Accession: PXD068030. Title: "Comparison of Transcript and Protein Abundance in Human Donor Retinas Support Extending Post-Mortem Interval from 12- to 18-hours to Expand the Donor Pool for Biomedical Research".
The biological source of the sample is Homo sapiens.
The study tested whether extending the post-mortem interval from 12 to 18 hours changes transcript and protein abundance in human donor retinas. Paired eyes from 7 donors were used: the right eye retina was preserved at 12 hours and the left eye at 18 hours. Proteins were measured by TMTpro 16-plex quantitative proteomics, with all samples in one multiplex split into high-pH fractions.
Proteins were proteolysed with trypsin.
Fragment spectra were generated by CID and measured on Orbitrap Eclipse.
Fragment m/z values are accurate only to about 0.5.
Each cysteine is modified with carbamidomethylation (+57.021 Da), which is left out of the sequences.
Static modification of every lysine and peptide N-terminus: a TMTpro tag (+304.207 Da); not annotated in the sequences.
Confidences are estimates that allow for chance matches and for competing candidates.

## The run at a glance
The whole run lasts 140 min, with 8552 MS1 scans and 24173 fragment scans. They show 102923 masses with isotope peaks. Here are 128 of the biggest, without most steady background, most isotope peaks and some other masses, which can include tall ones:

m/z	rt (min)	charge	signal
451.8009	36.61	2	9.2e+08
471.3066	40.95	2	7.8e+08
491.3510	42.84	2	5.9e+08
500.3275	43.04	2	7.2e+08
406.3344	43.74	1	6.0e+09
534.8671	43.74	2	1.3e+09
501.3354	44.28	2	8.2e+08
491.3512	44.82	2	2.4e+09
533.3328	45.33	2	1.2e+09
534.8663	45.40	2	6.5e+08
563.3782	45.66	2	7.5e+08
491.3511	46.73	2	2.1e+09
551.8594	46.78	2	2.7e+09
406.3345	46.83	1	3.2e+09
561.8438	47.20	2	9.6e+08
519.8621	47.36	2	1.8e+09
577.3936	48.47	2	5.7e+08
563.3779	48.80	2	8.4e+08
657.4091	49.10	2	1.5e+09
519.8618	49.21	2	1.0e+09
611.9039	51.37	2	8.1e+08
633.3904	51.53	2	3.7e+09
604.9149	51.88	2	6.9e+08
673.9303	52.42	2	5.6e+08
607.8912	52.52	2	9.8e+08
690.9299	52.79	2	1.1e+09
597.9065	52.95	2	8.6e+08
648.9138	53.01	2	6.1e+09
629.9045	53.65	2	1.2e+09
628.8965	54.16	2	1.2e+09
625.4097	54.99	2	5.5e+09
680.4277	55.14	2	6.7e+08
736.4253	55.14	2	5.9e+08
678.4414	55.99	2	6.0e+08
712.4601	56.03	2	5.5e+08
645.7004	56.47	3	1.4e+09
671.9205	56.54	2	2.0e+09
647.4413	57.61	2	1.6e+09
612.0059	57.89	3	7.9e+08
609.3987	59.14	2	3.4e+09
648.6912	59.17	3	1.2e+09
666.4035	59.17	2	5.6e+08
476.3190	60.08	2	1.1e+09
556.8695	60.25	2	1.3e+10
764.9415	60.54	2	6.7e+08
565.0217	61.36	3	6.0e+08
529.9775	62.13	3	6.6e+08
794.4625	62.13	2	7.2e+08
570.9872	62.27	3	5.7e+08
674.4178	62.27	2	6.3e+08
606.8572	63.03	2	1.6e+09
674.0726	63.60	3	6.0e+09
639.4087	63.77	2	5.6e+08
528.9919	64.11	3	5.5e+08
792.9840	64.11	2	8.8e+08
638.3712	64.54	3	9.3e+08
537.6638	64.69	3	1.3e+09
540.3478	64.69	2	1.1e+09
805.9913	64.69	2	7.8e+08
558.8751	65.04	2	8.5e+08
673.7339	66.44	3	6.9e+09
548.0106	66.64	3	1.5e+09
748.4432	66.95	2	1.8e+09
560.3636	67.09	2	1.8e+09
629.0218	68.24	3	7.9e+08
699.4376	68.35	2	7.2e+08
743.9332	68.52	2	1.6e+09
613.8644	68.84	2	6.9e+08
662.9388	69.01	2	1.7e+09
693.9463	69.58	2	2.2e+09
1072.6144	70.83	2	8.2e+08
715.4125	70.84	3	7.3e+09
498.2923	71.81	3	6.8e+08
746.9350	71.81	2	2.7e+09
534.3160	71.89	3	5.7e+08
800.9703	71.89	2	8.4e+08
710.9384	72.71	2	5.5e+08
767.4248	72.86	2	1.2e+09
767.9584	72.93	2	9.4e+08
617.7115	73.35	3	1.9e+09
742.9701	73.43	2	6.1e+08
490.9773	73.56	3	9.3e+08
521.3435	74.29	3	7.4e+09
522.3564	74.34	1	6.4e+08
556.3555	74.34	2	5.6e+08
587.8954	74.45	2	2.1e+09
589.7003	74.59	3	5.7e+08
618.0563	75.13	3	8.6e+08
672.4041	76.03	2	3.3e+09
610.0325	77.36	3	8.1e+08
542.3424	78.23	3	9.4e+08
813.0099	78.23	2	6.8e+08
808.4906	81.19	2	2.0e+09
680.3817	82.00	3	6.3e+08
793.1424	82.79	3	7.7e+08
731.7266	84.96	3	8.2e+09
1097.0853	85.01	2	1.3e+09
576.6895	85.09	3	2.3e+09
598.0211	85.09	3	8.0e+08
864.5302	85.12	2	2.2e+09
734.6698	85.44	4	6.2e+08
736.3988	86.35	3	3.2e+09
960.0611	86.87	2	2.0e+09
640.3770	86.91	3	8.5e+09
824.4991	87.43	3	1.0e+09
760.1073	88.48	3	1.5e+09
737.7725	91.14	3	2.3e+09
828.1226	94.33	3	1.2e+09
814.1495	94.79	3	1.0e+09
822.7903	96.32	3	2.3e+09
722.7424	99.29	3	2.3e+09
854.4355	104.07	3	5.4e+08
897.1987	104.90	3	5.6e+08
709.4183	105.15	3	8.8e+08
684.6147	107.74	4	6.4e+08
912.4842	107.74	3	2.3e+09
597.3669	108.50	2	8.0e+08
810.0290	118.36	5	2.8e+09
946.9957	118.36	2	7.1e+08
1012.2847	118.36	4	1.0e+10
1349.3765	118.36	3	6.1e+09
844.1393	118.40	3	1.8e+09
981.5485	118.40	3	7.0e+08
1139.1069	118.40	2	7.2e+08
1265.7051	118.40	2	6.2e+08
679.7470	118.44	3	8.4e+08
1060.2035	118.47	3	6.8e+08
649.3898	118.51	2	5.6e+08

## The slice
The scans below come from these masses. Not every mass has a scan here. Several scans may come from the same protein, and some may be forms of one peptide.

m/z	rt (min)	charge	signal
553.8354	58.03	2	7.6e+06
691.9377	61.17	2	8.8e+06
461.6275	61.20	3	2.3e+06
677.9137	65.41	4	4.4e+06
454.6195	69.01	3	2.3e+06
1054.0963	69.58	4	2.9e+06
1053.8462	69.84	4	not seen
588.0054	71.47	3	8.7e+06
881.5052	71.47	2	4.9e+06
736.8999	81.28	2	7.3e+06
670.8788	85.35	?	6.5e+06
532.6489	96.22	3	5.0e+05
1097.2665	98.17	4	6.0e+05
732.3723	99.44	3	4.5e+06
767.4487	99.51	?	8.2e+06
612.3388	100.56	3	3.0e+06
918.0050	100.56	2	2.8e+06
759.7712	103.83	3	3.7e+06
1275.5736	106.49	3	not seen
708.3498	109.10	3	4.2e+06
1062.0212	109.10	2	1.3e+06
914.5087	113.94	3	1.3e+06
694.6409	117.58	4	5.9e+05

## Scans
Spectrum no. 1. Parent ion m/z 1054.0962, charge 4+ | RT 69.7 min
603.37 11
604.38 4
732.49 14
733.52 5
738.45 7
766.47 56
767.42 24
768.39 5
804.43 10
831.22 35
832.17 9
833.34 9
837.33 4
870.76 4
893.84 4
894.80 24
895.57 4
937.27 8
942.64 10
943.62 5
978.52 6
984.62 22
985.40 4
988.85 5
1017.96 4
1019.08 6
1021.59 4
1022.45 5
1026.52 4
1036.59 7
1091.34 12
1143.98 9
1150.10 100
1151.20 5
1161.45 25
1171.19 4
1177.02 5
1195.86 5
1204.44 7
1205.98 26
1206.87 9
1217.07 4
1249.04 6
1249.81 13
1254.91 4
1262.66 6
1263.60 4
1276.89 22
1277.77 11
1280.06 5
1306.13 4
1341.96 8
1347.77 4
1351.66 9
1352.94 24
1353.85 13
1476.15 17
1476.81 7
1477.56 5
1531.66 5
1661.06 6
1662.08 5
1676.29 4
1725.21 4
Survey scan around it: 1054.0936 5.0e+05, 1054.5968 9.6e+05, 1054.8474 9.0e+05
Peak labels: 1150.10 = y29+++; 766.47 = b4; 831.22 = y10++; 1205.98 = y18++; 767.42 = b4 13C; 894.80 = y21+++; 1276.89 = b23++; 984.62 = y24+++; 1476.15 = y24++ or y8; 732.49 = y4; 1091.34 = b27+++ or y15-H2O++; 603.37 = b3; 804.43 = y18+++; 942.64 = y6; 1143.98 = y29-H2O+++ or y29-NH3+++; 937.27 = y12++; 1262.66 = b9; 1661.06 = y10; 1662.08 = y10 13C; 1531.66 = b12; 733.52 = y4 13C; 1263.60 = b9 13C; 604.38 = b3 13C
Peptide: ANLYPPSNTPGDALSPGGGLRPN[+0.9840]GQTKPLPALK selected as M+1, probability 90%

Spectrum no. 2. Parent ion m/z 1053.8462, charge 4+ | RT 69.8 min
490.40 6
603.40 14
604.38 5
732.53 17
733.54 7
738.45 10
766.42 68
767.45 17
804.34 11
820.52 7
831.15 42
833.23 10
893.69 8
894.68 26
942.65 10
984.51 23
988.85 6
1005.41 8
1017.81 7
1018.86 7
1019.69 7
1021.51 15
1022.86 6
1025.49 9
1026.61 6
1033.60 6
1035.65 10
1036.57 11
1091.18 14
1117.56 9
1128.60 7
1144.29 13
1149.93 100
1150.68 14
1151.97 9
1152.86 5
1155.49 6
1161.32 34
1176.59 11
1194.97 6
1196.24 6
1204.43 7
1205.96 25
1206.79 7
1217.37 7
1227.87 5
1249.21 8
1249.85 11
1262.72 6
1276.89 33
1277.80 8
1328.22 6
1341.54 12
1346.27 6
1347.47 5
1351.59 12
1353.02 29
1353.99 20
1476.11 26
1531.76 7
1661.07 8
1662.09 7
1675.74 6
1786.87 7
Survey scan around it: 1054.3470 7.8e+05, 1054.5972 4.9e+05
Peak labels: 1149.93 = y29+++; 766.42 = b4; 831.15 = y10++; 1161.32 = b29+++; 1276.89 = b23++; 1476.11 = y24++ or y8; 894.68 = y21+++; 1205.96 = y18++; 984.51 = y24+++; 732.53 = y4; 767.45 = b4 13C; 603.40 = b3; 1091.18 = b27+++ or y15-H2O++; 1341.54 = y21++; 804.34 = y18+++; 833.23 = y19+++; 942.65 = y6; 738.45 = a4 or y8++; 1117.56 = y28+++ or b28-H2O+++; 1249.21 = y19++; 1661.07 = y10; 733.54 = y4 13C; 1128.60 = y16++; 1531.76 = b12; 1662.09 = y10 13C; 1262.72 = b9; 490.40 = b2; 604.38 = b3 13C
Peptide: ANLYPPSNTPGDALSPGGGLRPN[+0.9840]GQTKPLPALK, probability 95%

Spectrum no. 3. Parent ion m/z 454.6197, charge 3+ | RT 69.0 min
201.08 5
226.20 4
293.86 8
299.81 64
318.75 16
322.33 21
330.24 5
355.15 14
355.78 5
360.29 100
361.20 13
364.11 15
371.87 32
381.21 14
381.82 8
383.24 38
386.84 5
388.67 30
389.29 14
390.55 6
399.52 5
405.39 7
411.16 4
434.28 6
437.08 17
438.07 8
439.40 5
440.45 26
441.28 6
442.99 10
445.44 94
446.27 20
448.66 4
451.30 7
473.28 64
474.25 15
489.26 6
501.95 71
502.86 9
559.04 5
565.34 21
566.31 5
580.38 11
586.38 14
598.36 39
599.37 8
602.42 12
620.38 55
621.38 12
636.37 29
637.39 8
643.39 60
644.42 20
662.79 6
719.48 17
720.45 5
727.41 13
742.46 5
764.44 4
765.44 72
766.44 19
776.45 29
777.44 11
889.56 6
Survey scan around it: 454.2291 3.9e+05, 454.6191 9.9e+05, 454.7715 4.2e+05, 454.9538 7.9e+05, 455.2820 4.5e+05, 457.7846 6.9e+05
Peak labels: 360.29 = y3; 445.44 = b6++; 501.95 = b7++; 473.28 = y4; 643.39 = y6; 620.38 = b3; 371.87 = y7++; 388.67 = b5++; 776.45 = b5; 322.33 = y6++; 644.42 = y6 13C; 719.48 = b4; 474.25 = y4 13C; 586.38 = y5; 361.20 = y3 13C; 621.38 = b3 13C; 602.42 = b3-H2O; 777.44 = b5 13C; 293.86 = y5++; 489.26 = b2-H2O; 889.56 = b6; 559.04 = b8++; 720.45 = b4 13C; 742.46 = y7
Peptide: TTLVGLLNAR, probability 99%

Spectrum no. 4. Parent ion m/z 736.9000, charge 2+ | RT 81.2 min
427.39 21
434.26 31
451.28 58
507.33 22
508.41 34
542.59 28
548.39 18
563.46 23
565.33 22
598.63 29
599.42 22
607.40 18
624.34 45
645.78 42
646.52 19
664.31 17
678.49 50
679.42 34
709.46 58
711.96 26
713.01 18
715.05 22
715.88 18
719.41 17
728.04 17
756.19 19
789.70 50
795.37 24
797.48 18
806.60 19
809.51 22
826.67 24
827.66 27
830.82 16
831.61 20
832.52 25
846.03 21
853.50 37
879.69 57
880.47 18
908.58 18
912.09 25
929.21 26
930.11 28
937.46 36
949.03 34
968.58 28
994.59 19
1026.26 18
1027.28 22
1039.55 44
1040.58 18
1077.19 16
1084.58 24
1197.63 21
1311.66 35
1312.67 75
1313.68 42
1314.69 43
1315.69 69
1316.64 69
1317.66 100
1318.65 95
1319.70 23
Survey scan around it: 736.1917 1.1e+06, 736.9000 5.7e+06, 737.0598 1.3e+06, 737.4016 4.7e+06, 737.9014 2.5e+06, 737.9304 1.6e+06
Peak labels: 678.49 = b3; 1039.55 = y8; 937.46 = b5; 434.26 = b1; 795.37 = y6; 1084.58 = b6; 565.33 = b2; 809.51 = b4; 1197.63 = b7; 1040.58 = y8 13C; 908.58 = y7; 664.31 = y5; 728.04 = parent-H2O++
Peptide: EMIMQFITR, probability 90%

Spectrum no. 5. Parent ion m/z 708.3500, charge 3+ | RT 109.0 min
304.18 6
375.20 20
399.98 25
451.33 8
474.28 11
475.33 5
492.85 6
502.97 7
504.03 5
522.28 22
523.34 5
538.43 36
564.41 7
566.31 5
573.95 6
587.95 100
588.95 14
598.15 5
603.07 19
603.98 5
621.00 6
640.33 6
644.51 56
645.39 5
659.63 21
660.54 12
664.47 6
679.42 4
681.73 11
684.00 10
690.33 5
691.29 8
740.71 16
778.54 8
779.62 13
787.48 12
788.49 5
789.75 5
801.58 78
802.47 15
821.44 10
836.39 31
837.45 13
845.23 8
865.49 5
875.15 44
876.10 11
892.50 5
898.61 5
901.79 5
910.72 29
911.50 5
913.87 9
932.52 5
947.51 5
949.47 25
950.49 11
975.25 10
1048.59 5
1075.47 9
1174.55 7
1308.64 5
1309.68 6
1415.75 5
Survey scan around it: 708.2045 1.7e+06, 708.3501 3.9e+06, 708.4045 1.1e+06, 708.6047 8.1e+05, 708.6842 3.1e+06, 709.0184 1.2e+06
Peak labels: 587.95 = b7++; 801.58 = b10++; 644.51 = b8++; 875.15 = b11++; 538.43 = b6++; 836.39 = y6; 910.72 = b12++; 949.47 = y7; 522.28 = y4; 375.20 = y3; 837.45 = y6 13C; 787.48 = b4; 474.28 = b5++; 950.49 = y7 13C; 975.25 = b13++; 1075.47 = b6; 691.29 = y5-NH3; 1174.55 = b7; 304.18 = y2; 640.33 = b3; 788.49 = b4 13C; 947.51 = b5; 523.34 = y4 13C; 690.33 = y5-H2O; 1048.59 = y8; 1415.75 = b9
Peptide: GYDFCQVLQWFAER, probability 99%

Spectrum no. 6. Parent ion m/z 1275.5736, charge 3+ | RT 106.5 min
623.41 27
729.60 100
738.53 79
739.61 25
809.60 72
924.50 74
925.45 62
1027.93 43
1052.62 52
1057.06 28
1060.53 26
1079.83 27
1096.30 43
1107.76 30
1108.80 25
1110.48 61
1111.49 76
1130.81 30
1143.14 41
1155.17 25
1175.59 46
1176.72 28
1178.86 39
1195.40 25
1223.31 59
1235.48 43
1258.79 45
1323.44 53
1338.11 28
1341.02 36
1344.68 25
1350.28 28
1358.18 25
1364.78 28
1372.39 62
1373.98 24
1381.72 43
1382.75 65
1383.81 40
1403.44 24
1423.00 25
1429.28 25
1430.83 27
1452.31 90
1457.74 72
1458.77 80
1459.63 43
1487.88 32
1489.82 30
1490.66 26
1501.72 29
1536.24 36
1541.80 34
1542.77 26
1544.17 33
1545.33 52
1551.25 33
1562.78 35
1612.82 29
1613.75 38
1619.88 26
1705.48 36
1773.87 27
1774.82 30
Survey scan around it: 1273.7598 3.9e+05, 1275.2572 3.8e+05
Peak labels: 729.60 = y9++; 1458.77 = y9 13C; 738.53 = y4; 924.50 = y5; 1457.74 = y9; 809.60 = y10++; 1110.48 = y6; 1175.59 = b17-H2O++; 1381.72 = b9; 1541.80 = b10; 1544.17 = b22++; 1612.82 = b11; 1364.78 = b9-NH3; 623.41 = y3; 1542.77 = b10 13C; 1358.18 = b20++; 739.61 = y4 13C
Peptide: LDGLYECILCACCSTSCPSYWWN[+0.9840]GDK, probability 90%

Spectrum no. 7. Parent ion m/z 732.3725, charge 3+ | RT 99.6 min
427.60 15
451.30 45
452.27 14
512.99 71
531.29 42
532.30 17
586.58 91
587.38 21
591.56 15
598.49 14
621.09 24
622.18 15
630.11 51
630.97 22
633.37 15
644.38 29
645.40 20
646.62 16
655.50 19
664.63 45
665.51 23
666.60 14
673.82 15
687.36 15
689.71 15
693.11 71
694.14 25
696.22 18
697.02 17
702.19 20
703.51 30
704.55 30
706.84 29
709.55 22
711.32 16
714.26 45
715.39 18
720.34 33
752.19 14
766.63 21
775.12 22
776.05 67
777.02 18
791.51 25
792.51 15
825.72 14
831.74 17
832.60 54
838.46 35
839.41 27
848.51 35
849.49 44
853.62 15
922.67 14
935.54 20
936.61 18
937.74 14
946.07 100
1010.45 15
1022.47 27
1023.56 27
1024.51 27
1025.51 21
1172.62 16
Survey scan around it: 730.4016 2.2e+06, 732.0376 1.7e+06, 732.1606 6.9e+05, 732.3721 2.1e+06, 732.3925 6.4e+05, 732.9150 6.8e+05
Peak labels: 693.11 = b10-H2O++; 630.11 = b8++; 664.63 = b9-H2O++; 531.29 = y4; 838.46 = b5; 848.51 = y7; 644.38 = y5; 1022.47 = y9; 791.51 = y6; 935.54 = y8; 532.30 = y4 13C; 792.51 = y6 13C
Peptide: GM[+15.9949]LSEWFSSGFLNLER selected as M+2, probability 98%

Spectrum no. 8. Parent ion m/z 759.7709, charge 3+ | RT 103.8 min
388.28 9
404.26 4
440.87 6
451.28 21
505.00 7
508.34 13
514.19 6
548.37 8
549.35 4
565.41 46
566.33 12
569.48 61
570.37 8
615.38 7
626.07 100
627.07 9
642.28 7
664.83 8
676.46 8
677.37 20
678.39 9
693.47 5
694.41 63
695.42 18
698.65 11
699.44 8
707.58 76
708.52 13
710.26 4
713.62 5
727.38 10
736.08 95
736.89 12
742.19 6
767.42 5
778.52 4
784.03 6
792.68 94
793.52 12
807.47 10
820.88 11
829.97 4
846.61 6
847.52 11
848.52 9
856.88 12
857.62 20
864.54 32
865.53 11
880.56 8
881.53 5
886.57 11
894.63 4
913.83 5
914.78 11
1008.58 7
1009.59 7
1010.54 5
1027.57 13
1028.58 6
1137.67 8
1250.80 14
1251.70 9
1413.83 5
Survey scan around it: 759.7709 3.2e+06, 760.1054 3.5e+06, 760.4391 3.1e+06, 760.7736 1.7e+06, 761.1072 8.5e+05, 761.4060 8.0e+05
Peak labels: 626.07 = b8++; 736.08 = b10++; 792.68 = b11++; 707.58 = b9++; 694.41 = y3; 569.48 = b7++; 565.41 = y2; 864.54 = y5; 451.28 = y1; 677.37 = y3-NH3; 695.42 = y3 13C; 1250.80 = b8; 1027.57 = y6; 856.88 = b12++; 566.33 = y2 13C; 847.52 = y5-NH3; 698.65 = b9-H2O++; 865.53 = y5 13C; 807.47 = y4; 727.38 = b10-H2O++ or b10-NH3++; 1251.70 = b8 13C; 678.39 = y3-NH3 13C; 548.37 = y2-NH3; 1137.67 = b7; 880.56 = b5; 676.46 = y3-H2O; 1009.59 = y6-H2O; 1008.58 = b6; 1028.58 = y6 13C; 1413.83 = b9; 881.53 = b5 13C; 767.42 = b4; 404.26 = b1; 549.35 = y2-NH3 13C
Peptide: VSYLLQEIYGIENK, probability 99%

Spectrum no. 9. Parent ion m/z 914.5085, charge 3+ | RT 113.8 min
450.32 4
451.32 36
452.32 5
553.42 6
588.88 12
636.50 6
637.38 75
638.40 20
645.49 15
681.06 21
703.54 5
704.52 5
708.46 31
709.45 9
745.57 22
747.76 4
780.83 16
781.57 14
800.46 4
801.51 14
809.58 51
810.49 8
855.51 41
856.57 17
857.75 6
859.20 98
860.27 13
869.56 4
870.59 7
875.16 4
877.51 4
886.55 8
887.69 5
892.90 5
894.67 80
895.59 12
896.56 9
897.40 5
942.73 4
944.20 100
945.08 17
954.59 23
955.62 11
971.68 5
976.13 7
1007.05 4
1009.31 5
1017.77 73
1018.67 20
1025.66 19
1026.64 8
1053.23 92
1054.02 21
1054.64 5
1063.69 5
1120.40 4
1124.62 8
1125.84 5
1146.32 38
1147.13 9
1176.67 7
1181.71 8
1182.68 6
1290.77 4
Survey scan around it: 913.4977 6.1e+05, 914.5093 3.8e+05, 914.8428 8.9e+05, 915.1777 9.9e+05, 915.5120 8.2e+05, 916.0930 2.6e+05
Peak labels: 944.20 = b17++; 859.20 = b15++; 1053.23 = b19++; 894.67 = b16++; 637.38 = y2; 1017.77 = b18++; 809.58 = b14++; 855.51 = y4; 1146.32 = b20++; 451.32 = y1; 708.46 = y3; 954.59 = y5; 745.57 = b12++; 681.06 = b11++; 638.40 = y2 13C; 1025.66 = y6; 856.57 = y4 13C; 780.83 = b13++; 645.49 = b10++; 588.88 = b9++; 955.62 = y5 13C; 709.45 = y3 13C; 1181.71 = y8; 1124.62 = y7; 1026.64 = y6 13C; 1176.67 = b9; 636.50 = b10-H2O++; 1182.68 = y8 13C; 452.32 = y1 13C; 800.46 = b14-H2O++
Peptide: STQNEVAAALAEAGVAVFAWK, probability 90%

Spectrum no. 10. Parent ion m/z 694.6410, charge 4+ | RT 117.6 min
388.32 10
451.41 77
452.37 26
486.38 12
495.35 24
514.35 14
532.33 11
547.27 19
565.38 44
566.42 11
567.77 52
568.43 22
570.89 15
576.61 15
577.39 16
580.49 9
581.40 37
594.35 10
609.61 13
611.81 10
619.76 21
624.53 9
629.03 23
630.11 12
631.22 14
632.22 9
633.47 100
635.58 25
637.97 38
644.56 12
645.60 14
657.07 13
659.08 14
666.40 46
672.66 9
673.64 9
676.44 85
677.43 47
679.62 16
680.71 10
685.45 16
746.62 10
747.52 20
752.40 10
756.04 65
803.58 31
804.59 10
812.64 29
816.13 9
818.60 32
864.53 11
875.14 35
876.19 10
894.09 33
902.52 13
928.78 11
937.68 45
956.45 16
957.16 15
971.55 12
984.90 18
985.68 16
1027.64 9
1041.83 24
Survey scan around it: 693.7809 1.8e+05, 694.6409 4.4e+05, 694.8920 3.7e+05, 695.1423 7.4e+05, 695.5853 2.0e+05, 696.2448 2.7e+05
Compared with scan 8, this peptide measures about 498.24 Da heavier. The peaks in common include scan 8's y1, y2, y5 and y6. Moved by the same mass, divided by the ion's charge: scan 8's b1 to 902.52 (b6 here), b7++ to 818.60 (b12++ here), b8++ to 875.14 (b13++ here), b11++ to 1041.83 (b16++ here).
Peak labels: 633.47 = b9++; 451.41 = y1; 756.04 = y10++; 937.68 = y13++; 565.38 = y2; 875.14 = b13++; 894.09 = y12++; 818.60 = b12++; 803.58 = b5; 812.64 = y11++; 452.37 = y1 13C; 635.58 = y8++; 1041.83 = b16++; 514.35 = b2-H2O or y6++; 902.52 = b6; 532.33 = b2; 864.53 = y5; 566.42 = y2 13C; 804.59 = b5 13C; 746.62 = b4; 1027.64 = y6
Peptide: QVVDGVSYLLQEIYGIENK, probability 99%

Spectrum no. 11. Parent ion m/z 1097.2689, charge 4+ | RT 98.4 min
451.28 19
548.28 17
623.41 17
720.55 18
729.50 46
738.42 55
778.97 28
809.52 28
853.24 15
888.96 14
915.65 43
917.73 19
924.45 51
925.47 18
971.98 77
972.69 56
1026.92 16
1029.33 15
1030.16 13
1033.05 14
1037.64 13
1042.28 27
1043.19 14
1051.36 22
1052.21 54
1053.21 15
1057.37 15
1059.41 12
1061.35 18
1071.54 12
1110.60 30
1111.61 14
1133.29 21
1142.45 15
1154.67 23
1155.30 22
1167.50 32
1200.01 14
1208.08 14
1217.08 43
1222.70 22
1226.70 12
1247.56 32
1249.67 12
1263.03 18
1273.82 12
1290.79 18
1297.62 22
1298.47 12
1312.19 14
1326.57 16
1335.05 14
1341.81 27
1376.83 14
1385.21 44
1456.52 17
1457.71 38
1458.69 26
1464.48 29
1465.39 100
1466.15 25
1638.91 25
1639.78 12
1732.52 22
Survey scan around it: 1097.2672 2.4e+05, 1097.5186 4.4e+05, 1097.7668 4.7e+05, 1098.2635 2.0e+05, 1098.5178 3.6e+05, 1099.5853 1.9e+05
Relative to scan 6, this peptide measures about 561.35 Da heavier. The peaks in common include scan 6's y3, y4, y5, y6, y9, y9++ and y10++. Shifted by that mass, divided by the ion's charge: that scan's b20++ to 1638.91 (b22++ here).
Peak labels: 1465.39 = b19++; 971.98 = b11++; 738.42 = y4; 1052.21 = b12++; 924.45 = y5; 729.50 = y9++; 1385.21 = b18++; 915.65 = b10++; 1457.71 = y9; 1167.50 = b14++; 1247.56 = b15++; 1110.60 = y6; 778.97 = b8++; 809.52 = y10++; 1341.81 = b17++; 1458.69 = y9 13C; 1638.91 = b22++; 1222.70 = y17++; 451.28 = y1; 925.47 = y5 13C; 548.28 = y2-H2O or b4++; 623.41 = y3; 1026.92 = y14++; 1142.45 = y16++; 1111.61 = y6 13C; 1273.82 = y7
Peptide: EKLDGLYECILCACCSTSCPSYWWN[+0.9840]GDK, probability 98%

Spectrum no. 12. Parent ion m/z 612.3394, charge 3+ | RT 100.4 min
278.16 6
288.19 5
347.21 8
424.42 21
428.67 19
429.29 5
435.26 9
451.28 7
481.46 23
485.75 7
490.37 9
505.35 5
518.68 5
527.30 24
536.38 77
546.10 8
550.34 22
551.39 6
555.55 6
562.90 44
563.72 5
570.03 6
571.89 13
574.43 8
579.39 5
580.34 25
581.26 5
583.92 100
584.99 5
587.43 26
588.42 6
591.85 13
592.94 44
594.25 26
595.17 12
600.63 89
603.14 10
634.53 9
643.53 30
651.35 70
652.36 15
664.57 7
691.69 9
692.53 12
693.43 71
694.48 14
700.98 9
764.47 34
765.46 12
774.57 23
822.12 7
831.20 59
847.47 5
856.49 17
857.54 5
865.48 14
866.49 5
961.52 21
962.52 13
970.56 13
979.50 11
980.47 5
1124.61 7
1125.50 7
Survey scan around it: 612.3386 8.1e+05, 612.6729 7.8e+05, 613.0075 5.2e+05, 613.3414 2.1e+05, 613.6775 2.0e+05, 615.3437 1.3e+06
Peak labels: 583.92 = b8-H2O++; 536.38 = b7++; 693.43 = b4; 651.35 = y5; 831.20 = b12++; 562.90 = y9-H2O++; 592.94 = b8++; 764.47 = y6; 643.53 = b9++; 580.34 = b3; 527.30 = b7-H2O++; 774.57 = b11++; 481.46 = y8-H2O++; 550.34 = y4; 424.42 = y7-H2O++; 961.52 = y8-H2O; 856.49 = b5; 652.36 = y5 13C; 694.48 = b4 13C; 865.48 = y7; 962.52 = y8-H2O 13C; 970.56 = b6; 571.89 = y9++; 765.46 = y6 13C; 979.50 = y8; 634.53 = b9-H2O++; 435.26 = y3; 490.37 = y8++; 700.98 = b10++; 1124.61 = y9-H2O; 485.75 = b6++; 822.12 = b12-H2O++; 551.39 = y4 13C; 847.47 = y7-H2O; 581.26 = b3 13C; 866.49 = y7 13C; 288.19 = y2; 980.47 = y8 13C; 857.54 = b5 13C
Peptide: GAFIYNTLTDFIR, probability 99%

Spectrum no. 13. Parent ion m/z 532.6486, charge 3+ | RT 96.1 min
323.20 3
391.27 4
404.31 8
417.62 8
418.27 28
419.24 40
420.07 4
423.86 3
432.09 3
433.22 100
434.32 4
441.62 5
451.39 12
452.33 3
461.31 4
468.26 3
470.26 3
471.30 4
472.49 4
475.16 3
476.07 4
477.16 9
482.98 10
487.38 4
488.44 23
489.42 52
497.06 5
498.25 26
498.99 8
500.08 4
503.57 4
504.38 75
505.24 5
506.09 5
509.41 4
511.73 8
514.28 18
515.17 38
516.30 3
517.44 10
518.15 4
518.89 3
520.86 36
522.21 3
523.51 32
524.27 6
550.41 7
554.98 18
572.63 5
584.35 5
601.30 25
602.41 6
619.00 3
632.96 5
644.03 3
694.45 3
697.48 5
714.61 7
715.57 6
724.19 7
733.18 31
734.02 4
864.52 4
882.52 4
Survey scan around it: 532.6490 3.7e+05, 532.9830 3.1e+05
Peak labels: 489.42 = b6-H2O++; 733.18 = b10++; 418.27 = b1; 498.25 = b6++; 601.30 = y5; 488.44 = y4; 554.98 = b7++; 714.61 = y6; 602.41 = y5 13C; 882.52 = b5; 694.45 = b3
Peptide: IIYSTLLQNNI, probability 90%

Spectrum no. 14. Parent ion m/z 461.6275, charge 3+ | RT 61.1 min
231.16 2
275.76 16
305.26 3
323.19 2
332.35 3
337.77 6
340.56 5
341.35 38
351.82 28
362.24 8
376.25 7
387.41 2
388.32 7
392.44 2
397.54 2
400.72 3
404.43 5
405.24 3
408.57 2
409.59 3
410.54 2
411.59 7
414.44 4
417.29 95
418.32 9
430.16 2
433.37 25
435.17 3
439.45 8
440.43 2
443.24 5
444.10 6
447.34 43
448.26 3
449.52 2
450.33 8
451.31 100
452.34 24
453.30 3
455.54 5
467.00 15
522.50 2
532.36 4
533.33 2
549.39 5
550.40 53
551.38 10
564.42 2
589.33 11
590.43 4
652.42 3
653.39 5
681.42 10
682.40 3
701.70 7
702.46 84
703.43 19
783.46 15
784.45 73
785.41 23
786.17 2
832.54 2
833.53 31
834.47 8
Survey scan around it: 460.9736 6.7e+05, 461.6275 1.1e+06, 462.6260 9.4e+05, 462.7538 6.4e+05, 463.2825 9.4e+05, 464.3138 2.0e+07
Peak labels: 451.31 = y1; 417.29 = b6++; 702.46 = b5; 550.40 = y2; 447.34 = a2; 341.35 = y3++; 833.53 = b6; 351.82 = b5++; 433.37 = y1-H2O; 452.34 = y1 13C; 703.43 = b5 13C; 275.76 = y2++; 467.00 = b7++; 589.33 = b4; 681.42 = y3; 551.38 = y2 13C; 834.47 = b6 13C; 362.24 = b1; 590.43 = b4 13C; 682.40 = y3 13C
Peptide: GLGGIMVK, probability 99%

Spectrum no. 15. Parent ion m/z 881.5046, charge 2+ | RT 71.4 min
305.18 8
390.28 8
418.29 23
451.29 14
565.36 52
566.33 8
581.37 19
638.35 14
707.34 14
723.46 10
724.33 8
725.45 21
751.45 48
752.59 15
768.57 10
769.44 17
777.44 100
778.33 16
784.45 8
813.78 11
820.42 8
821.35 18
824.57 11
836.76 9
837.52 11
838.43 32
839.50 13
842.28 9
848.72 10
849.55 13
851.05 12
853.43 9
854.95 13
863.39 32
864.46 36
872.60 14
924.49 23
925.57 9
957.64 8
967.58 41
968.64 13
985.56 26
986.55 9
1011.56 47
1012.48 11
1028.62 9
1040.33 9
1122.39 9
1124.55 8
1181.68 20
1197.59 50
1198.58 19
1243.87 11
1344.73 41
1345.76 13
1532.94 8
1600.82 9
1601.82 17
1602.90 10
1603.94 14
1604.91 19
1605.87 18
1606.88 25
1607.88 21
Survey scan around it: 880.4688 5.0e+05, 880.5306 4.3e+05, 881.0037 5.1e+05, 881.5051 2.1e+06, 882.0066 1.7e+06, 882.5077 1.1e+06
Peak labels: 777.44 = y4; 565.36 = y2; 1197.59 = b8; 751.45 = b4; 1011.56 = y6; 1344.73 = y9; 967.58 = b6-H2O; 838.43 = b5; 985.56 = b6; 418.29 = b1; 924.49 = y5; 1181.68 = y8; 581.37 = b2; 1198.58 = b8 13C; 778.33 = y4 13C; 752.59 = b4 13C; 638.35 = b3; 872.60 = parent-H2O++; 451.29 = y1; 839.50 = b5 13C; 1345.76 = y9 13C; 968.64 = b6-H2O 13C; 1012.48 = y6 13C; 723.46 = a4; 986.55 = b6 13C; 925.57 = y5 13C; 820.42 = b5-H2O; 1124.55 = y7; 566.33 = y2 13C; 390.28 = a1; 957.64 = a6
Peptide: IYGISFPDNK, probability 99%

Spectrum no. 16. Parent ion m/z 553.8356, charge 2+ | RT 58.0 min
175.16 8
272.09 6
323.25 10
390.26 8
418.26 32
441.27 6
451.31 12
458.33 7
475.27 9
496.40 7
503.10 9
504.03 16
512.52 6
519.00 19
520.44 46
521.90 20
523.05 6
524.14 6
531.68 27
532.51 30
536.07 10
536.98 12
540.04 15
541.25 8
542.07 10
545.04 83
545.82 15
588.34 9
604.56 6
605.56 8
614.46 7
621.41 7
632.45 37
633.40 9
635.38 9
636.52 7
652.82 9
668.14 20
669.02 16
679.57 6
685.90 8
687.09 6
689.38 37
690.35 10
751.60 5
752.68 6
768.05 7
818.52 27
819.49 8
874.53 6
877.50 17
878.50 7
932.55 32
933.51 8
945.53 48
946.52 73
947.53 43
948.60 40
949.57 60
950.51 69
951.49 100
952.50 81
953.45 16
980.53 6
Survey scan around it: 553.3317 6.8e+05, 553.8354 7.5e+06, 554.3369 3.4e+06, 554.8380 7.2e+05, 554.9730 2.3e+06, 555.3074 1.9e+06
Peak labels: -
Peptide: not identified

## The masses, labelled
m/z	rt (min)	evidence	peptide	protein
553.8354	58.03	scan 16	no label	-
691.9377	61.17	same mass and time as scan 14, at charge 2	GLGGIMVK	MTA2
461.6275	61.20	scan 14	GLGGIMVK	MTA2
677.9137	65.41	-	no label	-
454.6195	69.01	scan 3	TTLVGLLNAR	NCBP1
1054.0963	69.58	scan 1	ANLYPPSNTPGDALSPGGGLRPN[+0.9840]GQTKPLPALK selected as M+1	EGLN1
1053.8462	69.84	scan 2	ANLYPPSNTPGDALSPGGGLRPN[+0.9840]GQTKPLPALK	EGLN1
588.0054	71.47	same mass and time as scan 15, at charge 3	IYGISFPDNK	TARS3
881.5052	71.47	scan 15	IYGISFPDNK	TARS3
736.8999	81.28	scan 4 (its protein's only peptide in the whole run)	EMIMQFITR	DNM3 (rests on one peptide)
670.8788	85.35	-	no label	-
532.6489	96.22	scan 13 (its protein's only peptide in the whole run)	IIYSTLLQNNI	SLC25A46 (rests on one peptide)
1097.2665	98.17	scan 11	EKLDGLYECILCACCSTSCPSYWWN[+0.9840]GDK	SDHB
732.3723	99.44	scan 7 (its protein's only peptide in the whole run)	GM[+15.9949]LSEWFSSGFLNLER selected as M+2	MLYCD (rests on one peptide)
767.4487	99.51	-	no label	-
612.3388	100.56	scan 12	GAFIYNTLTDFIR	TARS3
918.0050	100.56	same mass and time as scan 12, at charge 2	GAFIYNTLTDFIR	TARS3
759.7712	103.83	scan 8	VSYLLQEIYGIENK	RNF157 (or a close relative)
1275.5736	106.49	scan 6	LDGLYECILCACCSTSCPSYWWN[+0.9840]GDK	SDHB
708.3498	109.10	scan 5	GYDFCQVLQWFAER	EHD4
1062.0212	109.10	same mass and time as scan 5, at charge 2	GYDFCQVLQWFAER	EHD4
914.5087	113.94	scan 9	STQNEVAAALAEAGVAVFAWK	AHCYL1
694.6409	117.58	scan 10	QVVDGVSYLLQEIYGIENK	RNF157

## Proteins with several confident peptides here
- Scans 6 and 11: 2 peptides of Succinate dehydrogenase [ubiquinone] iron-sulfur subunit, mitochondrial (SDHB, P21912). These scans cover residues 178-205 of its 280 residues.
- Scans 8 and 10: 2 peptides of E3 ubiquitin ligase RNF157 (RNF157, Q96PX1). These scans cover residues 239-257 of its 679 residues. 1 of the peptides could also come from a close relative.
- Scans 12 and 15: 2 peptides of Threonine--tRNA ligase 2, cytoplasmic (TARS3, A2RTX5). These scans cover residues 376-385 and 428-440 of its 802 residues.